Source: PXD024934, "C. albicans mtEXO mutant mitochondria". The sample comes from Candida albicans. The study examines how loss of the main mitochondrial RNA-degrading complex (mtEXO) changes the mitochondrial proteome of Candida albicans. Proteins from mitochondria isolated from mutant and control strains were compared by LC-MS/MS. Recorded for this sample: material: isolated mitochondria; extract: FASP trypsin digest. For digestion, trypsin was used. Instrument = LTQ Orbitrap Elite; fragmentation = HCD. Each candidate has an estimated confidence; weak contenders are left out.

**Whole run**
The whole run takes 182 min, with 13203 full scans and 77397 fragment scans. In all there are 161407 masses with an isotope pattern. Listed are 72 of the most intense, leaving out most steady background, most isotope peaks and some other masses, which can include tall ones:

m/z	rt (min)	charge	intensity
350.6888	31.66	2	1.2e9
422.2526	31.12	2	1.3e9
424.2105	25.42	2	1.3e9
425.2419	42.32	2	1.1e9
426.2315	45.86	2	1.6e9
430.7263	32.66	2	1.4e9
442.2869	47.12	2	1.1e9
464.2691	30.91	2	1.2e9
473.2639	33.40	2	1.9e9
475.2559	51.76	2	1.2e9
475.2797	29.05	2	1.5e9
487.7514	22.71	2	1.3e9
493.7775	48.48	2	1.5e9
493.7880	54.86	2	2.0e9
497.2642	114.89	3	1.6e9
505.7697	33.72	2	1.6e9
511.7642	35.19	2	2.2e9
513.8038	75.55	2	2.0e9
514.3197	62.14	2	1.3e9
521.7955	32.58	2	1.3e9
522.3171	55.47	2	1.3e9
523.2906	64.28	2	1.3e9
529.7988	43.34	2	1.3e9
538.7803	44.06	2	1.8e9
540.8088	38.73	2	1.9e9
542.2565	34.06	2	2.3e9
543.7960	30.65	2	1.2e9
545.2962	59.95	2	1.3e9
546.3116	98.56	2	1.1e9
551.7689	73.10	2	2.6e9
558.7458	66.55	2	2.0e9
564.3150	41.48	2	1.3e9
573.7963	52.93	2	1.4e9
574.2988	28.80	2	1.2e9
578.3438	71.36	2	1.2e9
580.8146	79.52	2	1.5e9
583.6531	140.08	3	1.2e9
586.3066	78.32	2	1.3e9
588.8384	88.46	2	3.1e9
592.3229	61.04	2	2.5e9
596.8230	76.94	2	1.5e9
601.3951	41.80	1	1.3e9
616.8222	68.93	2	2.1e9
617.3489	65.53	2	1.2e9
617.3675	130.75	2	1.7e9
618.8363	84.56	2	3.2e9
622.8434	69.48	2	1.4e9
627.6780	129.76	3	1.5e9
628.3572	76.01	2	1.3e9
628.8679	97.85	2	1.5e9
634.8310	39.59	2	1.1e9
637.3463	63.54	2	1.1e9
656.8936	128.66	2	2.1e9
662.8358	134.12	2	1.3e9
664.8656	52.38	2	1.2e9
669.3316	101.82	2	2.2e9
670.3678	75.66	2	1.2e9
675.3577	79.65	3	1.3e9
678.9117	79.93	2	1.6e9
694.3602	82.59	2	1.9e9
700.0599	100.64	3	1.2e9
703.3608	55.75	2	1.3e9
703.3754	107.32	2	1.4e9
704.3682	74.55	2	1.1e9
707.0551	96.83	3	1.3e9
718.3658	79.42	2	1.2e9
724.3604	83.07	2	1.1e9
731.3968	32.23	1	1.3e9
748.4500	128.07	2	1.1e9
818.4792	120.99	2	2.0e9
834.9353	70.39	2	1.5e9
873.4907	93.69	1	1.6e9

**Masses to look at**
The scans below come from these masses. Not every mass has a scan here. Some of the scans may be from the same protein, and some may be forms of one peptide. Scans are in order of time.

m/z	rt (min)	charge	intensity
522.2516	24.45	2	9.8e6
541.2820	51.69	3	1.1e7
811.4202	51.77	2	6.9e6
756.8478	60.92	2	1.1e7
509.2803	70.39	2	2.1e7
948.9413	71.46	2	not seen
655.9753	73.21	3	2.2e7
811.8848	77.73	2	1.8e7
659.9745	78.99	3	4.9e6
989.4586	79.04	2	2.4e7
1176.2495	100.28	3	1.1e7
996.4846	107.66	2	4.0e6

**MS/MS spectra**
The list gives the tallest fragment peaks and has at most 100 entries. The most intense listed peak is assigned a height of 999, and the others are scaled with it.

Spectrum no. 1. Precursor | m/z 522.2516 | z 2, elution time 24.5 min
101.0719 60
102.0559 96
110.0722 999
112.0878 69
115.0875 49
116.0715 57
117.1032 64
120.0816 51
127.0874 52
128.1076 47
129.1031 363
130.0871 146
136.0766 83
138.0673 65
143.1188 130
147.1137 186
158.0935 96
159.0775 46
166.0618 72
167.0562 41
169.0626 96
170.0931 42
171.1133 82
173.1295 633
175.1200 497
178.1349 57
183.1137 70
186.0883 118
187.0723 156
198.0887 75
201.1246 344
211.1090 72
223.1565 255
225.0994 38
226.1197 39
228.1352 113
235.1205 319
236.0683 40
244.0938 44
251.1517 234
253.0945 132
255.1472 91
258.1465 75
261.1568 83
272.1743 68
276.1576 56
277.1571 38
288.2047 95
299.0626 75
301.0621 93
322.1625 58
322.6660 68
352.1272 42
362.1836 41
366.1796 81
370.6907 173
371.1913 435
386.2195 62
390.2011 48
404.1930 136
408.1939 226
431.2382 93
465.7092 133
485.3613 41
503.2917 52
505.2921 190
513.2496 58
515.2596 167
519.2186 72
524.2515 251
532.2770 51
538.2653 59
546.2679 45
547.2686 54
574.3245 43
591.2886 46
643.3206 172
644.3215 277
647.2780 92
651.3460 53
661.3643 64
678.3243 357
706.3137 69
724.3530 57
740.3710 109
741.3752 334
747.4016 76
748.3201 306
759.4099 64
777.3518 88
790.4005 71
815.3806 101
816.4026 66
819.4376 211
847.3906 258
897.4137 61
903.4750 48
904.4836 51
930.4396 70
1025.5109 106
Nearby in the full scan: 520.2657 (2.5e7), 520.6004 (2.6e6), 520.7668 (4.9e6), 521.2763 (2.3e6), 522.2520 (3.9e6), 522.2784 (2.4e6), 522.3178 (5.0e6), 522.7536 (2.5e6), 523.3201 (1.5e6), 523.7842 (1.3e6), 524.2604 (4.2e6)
Fragment annotation:
y1	175.1200
y2	272.1743
y3	386.2195
y4	515.2596
y5	678.3243
y6	815.3806
y6++	408.1939
y7++	465.7092
b3	366.1796
y1-NH3	158.0935
y2-NH3	255.1472
b2-H2O	211.1090
a2	201.1246
p-H2O++	513.2496
E immonium	102.0559
H immonium	110.0722
R-NH3 immonium	112.0878
Y immonium	136.0766
First choice: IDHYENPR (confidence 99%)
Protein: Iron-sulfur cluster assembly protein (ISU1, Q5AGZ0)

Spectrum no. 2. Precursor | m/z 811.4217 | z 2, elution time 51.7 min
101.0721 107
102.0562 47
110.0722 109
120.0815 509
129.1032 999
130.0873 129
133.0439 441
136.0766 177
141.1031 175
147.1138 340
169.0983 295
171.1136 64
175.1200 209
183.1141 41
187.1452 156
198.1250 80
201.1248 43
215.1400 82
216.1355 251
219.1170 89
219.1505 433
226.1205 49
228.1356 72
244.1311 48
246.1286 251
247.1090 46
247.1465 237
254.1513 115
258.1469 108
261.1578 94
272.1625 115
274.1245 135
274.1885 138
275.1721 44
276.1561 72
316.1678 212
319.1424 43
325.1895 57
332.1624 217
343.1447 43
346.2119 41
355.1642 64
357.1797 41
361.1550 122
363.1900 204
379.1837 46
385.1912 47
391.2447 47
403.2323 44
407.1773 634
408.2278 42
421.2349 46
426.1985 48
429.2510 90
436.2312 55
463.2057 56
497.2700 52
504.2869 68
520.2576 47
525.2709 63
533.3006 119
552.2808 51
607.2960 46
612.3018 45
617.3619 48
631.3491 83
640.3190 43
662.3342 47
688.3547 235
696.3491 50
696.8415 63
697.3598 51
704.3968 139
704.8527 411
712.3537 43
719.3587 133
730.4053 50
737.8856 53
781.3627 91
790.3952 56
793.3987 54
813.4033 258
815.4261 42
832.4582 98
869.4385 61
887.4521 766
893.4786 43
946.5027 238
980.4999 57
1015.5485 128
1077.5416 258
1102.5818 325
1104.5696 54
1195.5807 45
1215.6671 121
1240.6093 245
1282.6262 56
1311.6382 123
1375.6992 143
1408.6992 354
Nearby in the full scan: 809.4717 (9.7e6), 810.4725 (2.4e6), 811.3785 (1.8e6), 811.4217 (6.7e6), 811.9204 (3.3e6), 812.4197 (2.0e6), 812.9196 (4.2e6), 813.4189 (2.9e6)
Fragment annotation:
y1	147.1138
y2	276.1561
y3	363.1900
y5	533.3006
y6	662.3342
y7	719.3587
y8	790.3952
y9	887.4521
y10	1015.5485
y11	1102.5818
y12	1215.6671
y13	1375.6992
y13++	688.3547
y14++	737.8856
b2	247.1465
b3	407.1773
b4	520.2576
b5	607.2960
y1-H2O	129.1032
y1-NH3	130.0873
y2-H2O	258.1469
y9-H2O	869.4385
b7-NH3	815.4261
a2	219.1505
a3	379.1837
int. PAG	226.1205
int. C[+57.0215]IS-H2O	343.1447
int. PAGE	355.1642
int. GEGI	357.1797
int. C[+57.0215]IS	361.1550
int. PAGEGI	525.2709
E immonium	102.0562
F immonium	120.0815
C(cam) immonium	133.0439
First choice: FVC[+57.0215]ISKPAGEGISEK (confidence 99%)
Protein: Long chronological lifespan protein 2 (LCL2, Q59PT4)

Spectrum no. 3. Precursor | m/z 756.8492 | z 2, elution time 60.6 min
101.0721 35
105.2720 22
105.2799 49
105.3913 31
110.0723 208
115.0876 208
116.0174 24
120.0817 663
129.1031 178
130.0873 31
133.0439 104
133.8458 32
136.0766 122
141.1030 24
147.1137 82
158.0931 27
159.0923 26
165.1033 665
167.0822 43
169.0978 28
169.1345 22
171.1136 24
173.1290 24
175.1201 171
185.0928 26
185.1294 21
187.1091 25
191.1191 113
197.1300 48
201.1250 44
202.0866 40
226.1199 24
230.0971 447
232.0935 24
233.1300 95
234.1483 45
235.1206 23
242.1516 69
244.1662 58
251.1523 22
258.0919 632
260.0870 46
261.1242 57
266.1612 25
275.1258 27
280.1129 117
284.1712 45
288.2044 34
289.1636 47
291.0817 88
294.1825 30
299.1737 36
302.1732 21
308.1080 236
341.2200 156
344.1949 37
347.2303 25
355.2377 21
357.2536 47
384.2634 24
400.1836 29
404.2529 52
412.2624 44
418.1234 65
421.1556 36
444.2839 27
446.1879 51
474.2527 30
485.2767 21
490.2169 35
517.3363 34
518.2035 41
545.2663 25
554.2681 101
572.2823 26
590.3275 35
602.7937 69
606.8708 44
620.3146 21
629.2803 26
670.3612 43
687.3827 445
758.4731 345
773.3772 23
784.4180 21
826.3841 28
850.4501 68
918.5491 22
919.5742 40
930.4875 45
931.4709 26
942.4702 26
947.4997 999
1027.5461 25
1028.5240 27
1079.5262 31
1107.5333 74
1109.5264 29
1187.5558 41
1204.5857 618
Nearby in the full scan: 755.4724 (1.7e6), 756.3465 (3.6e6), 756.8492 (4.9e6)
Fragment annotation:
y1	175.1201
y2	288.2044
y5	590.3275
y6	687.3827
y6++	344.1949
y7	850.4501
y8	947.4997
y8++	474.2527
y9	1107.5333
y9++	554.2681
y10	1204.5857
y10++	602.7937
b2	308.1080
y1-NH3	158.0931
y6-NH3	670.3612
y9-H2O++	545.2663
y10-NH3	1187.5558
a2	280.1129
int. PS-H2O	167.0822
int. PS	185.0928
int. C[+57.0215]P-CO	230.0971
int. PY-CO	233.1300
int. QI	242.1516
int. C[+57.0215]P	258.0919
int. PY	261.1242
int. PSSQ	400.1836
int. C[+57.0215]PC[+57.0215]	418.1234
int. C[+57.0215]PY	421.1556
Q immonium	101.0721
F immonium	120.0817
C(cam) immonium	133.0439
Y immonium	136.0766
First choice: FC[+57.0215]PC[+57.0215]PYPSSQIR with an M+1 precursor (confidence 99%)
Protein: Long chronological lifespan protein 2 (LCL2, Q59PT4)

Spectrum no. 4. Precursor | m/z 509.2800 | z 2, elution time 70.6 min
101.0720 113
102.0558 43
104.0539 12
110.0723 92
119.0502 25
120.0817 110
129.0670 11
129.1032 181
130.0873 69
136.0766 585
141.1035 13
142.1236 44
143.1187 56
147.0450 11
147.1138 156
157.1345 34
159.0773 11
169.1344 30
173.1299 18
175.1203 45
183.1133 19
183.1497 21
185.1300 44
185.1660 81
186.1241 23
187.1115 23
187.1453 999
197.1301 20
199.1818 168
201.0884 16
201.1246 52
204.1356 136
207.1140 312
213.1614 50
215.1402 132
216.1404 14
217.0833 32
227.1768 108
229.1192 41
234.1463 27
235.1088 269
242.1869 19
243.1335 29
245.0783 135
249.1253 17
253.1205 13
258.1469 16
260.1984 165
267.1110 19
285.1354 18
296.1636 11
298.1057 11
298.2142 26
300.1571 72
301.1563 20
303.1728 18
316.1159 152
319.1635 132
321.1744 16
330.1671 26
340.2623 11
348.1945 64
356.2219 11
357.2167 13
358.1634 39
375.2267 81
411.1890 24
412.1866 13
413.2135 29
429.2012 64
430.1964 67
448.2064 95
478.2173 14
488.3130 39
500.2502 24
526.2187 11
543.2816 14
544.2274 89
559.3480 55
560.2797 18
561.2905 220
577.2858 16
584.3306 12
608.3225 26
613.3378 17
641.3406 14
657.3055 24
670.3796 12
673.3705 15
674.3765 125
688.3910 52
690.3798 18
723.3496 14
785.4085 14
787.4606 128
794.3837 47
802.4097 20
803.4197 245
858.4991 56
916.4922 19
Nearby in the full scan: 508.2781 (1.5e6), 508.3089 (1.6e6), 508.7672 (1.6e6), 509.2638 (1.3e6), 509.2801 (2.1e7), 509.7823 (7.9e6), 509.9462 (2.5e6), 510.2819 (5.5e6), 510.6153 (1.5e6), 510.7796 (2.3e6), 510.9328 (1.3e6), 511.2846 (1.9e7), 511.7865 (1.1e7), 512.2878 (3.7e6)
Fragment annotation:
y1	147.1138
y2	260.1984
y3	375.2267
y4	488.3130
y5	559.3480
y6	688.3910
y7	803.4197
b2	215.1402
b3	330.1671
y1-H2O	129.1032
y1-NH3	130.0873
y2-H2O	242.1869
y3-H2O	357.2167
y6-H2O	670.3796
y7-H2O	785.4085
b2-H2O	197.1301
a2	187.1453
int. DEA-H2O	298.1057
int. ALD	300.1571
int. DEA	316.1159
int. LDE	358.1634
int. LDEA	429.2012
E immonium	102.0558
First choice: TLDEALDIK (confidence 99%)
Protein: Iron-sulfur cluster assembly protein (ISU1, Q5AGZ0)

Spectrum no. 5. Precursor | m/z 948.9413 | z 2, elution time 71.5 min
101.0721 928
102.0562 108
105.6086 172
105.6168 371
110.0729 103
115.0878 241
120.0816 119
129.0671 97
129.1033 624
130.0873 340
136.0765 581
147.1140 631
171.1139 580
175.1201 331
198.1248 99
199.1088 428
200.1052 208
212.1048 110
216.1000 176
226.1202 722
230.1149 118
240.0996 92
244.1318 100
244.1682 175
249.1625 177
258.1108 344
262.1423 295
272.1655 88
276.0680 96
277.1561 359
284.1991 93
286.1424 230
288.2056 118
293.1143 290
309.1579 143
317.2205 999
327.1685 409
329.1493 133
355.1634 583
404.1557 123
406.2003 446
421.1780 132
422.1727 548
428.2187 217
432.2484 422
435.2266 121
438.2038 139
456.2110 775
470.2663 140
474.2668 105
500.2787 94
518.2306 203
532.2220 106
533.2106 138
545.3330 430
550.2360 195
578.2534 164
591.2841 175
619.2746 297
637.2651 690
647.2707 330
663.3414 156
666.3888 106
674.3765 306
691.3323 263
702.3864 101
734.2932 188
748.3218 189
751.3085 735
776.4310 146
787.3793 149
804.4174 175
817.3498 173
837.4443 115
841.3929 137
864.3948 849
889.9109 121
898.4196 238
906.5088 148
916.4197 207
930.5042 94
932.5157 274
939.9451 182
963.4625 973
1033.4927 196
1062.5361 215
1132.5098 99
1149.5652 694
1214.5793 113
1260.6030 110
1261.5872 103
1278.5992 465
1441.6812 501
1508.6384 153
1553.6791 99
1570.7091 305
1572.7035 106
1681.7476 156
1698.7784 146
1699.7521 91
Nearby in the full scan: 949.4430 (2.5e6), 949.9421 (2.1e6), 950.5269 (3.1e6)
Fragment annotation:
y1	147.1140
y2	262.1423
y3	422.1727
y4	550.2360
y5	637.2651
y6	751.3085
y7	864.3948
y8	963.4625
y9	1062.5361
y10	1149.5652
y11	1278.5992
y12	1441.6812
y13	1570.7091
y14	1698.7784
y15++	898.4196
b2	199.1088
b3	327.1685
b4	456.2110
b5	619.2746
b6	748.3218
b9	1033.4927
y1-H2O	129.1033
y1-NH3	130.0873
y2-H2O	244.1318
y4-H2O	532.2220
y4-NH3	533.2106
y11-NH3	1261.5872
y13-NH3	1553.6791
y14-NH3	1681.7476
y15-NH3++	889.9109
b3-H2O	309.1579
b4-H2O	438.2038
b7-H2O	817.3498
b8-H2O	916.4197
a2	171.1139
a4	428.2187
a5	591.2841
p-H2O++	939.9451
int. PQ-CO	198.1248
int. SQ	216.1000
int. PQ	226.1202
int. QE-CO	230.1149
int. QE-H2O	240.0996
int. QE	258.1108
int. C[+57.0215]D	276.0680
int. EY	293.1143
int. PQE	355.1634
int. QEY	421.1780
int. PQEY	518.2306
int. PQEYE	647.2707
Q immonium	101.0721
E immonium	102.0562
Y immonium	136.0765
First choice: TPQEYESVVLNSQC[+57.0215]DK (confidence 99%)
Protein: Long chronological lifespan protein 2 (LCL2, Q59PT4)

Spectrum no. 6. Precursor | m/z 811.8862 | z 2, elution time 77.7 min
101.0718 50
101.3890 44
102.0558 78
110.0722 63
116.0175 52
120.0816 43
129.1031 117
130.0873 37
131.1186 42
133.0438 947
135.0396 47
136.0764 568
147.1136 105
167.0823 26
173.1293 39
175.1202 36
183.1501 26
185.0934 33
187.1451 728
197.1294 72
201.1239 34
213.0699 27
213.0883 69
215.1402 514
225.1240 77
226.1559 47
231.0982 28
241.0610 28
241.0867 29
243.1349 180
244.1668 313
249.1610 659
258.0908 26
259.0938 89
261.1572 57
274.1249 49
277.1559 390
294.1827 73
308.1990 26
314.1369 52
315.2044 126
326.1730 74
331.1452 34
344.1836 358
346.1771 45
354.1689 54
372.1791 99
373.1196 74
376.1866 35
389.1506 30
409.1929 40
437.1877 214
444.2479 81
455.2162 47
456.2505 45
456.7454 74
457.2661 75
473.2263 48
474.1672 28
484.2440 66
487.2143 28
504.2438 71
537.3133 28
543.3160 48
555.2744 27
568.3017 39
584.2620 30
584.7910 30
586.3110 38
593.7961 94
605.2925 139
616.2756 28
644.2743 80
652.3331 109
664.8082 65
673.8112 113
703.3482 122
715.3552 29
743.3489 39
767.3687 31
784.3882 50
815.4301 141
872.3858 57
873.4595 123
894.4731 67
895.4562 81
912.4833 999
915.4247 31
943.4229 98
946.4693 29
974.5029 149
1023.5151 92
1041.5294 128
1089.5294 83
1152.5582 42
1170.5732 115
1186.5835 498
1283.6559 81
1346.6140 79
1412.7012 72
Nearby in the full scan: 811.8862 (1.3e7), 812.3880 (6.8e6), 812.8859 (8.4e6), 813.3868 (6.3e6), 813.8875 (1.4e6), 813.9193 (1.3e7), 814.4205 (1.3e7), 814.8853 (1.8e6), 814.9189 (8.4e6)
Fragment annotation:
y1	147.1136
y2	244.1668
y3	315.2044
y4	444.2479
y5	543.3160
y6	703.3482
y8	873.4595
y9	974.5029
y10	1089.5294
y11	1186.5835
y11++	593.7961
y12	1346.6140
y12++	673.8112
b2	277.1559
b3	437.1877
y1-H2O	129.1031
y1-NH3	130.0873
y2-H2O	226.1559
y11-H2O++	584.7910
y12-H2O++	664.8082
a2	249.1610
a3	409.1929
int. PDT	314.1369
int. GLC[+57.0215]	331.1452
int. C[+57.0215]PD	373.1196
int. C[+57.0215]VE	389.1506
int. C[+57.0215]PDT	474.1672
int. PDTGL	484.2440
int. PDTGLC[+57.0215]	644.2743
E immonium	102.0558
C(cam) immonium	133.0438
Y immonium	136.0764
First choice: YLC[+57.0215]PDTGLC[+57.0215]VEAPK (confidence 99%)
Protein: Long chronological lifespan protein 2 (LCL2, Q59PT4)

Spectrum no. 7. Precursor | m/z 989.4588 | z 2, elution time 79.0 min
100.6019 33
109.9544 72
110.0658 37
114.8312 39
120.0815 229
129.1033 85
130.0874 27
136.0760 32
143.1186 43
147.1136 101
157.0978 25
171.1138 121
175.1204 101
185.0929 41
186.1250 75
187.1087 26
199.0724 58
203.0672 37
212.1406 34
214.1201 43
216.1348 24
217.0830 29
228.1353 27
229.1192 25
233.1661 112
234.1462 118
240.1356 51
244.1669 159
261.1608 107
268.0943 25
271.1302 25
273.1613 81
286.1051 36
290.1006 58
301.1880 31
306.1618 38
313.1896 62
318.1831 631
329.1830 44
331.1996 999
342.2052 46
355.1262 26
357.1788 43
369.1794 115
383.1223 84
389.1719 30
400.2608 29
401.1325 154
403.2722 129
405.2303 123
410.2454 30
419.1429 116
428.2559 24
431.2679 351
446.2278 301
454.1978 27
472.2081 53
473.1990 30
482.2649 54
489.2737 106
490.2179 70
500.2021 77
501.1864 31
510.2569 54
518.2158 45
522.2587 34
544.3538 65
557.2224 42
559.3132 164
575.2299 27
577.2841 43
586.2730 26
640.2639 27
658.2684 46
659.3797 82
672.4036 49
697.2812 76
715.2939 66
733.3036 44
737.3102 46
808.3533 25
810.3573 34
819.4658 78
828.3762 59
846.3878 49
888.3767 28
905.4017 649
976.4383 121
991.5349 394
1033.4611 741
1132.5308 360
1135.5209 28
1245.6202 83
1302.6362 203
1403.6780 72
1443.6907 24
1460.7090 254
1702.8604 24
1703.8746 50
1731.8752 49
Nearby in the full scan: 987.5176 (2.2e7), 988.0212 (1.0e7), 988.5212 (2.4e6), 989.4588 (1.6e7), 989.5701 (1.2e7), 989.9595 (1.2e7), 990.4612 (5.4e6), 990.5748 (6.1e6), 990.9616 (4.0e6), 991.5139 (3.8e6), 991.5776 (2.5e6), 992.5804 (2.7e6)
Fragment annotation:
y1	175.1204
y2	306.1618
y3	405.2303
y5	577.2841
y6	737.3102
y7	808.3533
y8	905.4017
y9	976.4383
y10	1033.4611
y11	1132.5308
y12	1245.6202
y13	1302.6362
y14	1403.6780
y15	1460.7090
b2	217.0830
b4	419.1429
b5	518.2158
b6	575.2299
b8	733.3036
b9	846.3878
y8-NH3	888.3767
y15-NH3	1443.6907
b2-H2O	199.0724
b3-H2O	286.1051
b4-H2O	401.1325
b5-H2O	500.2021
b6-H2O	557.2224
b7-H2O	658.2684
b8-H2O	715.2939
b9-H2O	828.3762
a5	490.2179
int. VGA	228.1353
int. APA	240.1356
int. SSD	290.1006
int. GTGL	329.1830
int. SSDV	389.1719
First choice: ESSDVGTGLVGAPAC[+57.0215]GDVMR (confidence 99%)
Protein: Iron-sulfur cluster assembly protein (ISU1, Q5AGZ0)

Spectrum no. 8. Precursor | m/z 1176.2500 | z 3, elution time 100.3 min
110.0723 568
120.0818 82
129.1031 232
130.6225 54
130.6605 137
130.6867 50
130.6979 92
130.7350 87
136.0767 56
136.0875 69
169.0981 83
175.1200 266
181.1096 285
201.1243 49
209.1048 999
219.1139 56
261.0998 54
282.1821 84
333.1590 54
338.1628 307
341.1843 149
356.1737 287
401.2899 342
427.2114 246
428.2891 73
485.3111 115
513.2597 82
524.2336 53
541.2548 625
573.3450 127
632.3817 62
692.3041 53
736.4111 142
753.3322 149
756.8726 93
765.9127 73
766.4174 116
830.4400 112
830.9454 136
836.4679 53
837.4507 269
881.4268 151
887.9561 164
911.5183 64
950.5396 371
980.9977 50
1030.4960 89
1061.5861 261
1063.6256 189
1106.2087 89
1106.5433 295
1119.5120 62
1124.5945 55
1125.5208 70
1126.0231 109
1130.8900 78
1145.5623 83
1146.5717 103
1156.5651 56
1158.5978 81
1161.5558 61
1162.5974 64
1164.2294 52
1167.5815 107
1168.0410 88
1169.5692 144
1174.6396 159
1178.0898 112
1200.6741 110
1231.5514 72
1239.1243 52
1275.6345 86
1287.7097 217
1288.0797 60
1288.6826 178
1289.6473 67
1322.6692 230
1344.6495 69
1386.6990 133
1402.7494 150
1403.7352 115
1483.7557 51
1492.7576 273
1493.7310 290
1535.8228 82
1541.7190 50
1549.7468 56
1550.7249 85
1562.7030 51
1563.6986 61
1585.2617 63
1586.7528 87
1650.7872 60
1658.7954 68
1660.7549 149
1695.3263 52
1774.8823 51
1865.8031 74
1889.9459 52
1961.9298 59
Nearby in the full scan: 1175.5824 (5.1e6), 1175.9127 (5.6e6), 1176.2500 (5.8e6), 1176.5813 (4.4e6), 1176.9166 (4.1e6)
Fragment annotation: -
First choice: unidentified

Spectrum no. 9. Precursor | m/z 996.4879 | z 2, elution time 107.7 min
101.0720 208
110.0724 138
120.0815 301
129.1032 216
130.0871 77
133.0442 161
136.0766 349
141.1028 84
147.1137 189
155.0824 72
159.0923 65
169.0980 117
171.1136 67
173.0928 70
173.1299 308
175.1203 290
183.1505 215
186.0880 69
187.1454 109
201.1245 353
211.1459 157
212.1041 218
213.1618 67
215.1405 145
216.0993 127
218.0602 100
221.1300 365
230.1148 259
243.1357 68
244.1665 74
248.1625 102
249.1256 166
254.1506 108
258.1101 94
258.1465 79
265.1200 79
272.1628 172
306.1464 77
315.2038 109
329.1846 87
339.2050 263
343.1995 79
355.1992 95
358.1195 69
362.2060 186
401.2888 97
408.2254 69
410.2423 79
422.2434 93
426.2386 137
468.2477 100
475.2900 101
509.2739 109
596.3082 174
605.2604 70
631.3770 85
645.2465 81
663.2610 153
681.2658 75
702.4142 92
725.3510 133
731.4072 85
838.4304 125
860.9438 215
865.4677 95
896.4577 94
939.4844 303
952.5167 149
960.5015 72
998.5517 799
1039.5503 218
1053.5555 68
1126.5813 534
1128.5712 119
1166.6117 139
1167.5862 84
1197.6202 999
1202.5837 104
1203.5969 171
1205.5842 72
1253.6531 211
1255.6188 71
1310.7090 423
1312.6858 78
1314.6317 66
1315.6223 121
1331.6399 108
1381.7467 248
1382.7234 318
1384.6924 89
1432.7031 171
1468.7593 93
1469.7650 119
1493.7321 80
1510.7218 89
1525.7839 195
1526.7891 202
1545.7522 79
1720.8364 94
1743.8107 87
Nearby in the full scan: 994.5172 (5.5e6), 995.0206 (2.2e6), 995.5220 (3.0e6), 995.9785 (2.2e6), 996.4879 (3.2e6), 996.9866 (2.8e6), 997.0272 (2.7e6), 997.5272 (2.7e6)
Fragment annotation:
y1	175.1203
y3	401.2888
y5	631.3770
y6	702.4142
y7	865.4677
y8	952.5167
y9	1039.5503
y10	1126.5813
y11	1197.6202
y12	1310.7090
y13	1381.7467
y14	1468.7593
y15	1525.7839
b2	249.1256
b3	306.1464
b7	681.2658
b7-H2O	663.2610
a2	221.1300
int. GSA	216.0993
int. SAI-H2O	254.1506
int. SAI	272.1628
int. GSAI	329.1846
int. SAIA	343.1995
F immonium	120.0815
C(cam) immonium	133.0442
Y immonium	136.0766
y14 iso1	1469.7650
y15 iso1	1526.7891
First choice: TFGC[+57.0215]GSAIASSSYATELIR with an M+1 precursor (confidence 99%)
Protein: Iron-sulfur cluster assembly protein (ISU1, Q5AGZ0)

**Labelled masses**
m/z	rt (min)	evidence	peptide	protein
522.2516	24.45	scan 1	IDHYENPR	ISU1
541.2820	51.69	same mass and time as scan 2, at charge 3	FVC[+57.0215]ISKPAGEGISEK	LCL2
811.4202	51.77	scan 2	FVC[+57.0215]ISKPAGEGISEK	LCL2
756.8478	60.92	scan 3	FC[+57.0215]PC[+57.0215]PYPSSQIR with an M+1 precursor	LCL2
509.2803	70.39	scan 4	TLDEALDIK	ISU1
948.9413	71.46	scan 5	TPQEYESVVLNSQC[+57.0215]DK	LCL2
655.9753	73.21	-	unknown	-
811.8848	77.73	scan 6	YLC[+57.0215]PDTGLC[+57.0215]VEAPK	LCL2
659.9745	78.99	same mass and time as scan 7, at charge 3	ESSDVGTGLVGAPAC[+57.0215]GDVMR	ISU1
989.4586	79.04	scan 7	ESSDVGTGLVGAPAC[+57.0215]GDVMR	ISU1
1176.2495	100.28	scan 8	unknown	-
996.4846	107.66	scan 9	TFGC[+57.0215]GSAIASSSYATELIR with an M+1 precursor	ISU1

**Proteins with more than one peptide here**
- Scans 1, 4, 7 and 9: 4 peptides of Iron-sulfur cluster assembly protein (ISU1, Q5AGZ0). These scans cover residues 41-48, 56-75, 94-112 and 115-123 of its 187 residues.
- Scans 2, 3, 5 and 6: 4 peptides of Long chronological lifespan protein 2 (LCL2, Q59PT4). These scans cover residues 40-81 and 89-103 of its 134 residues.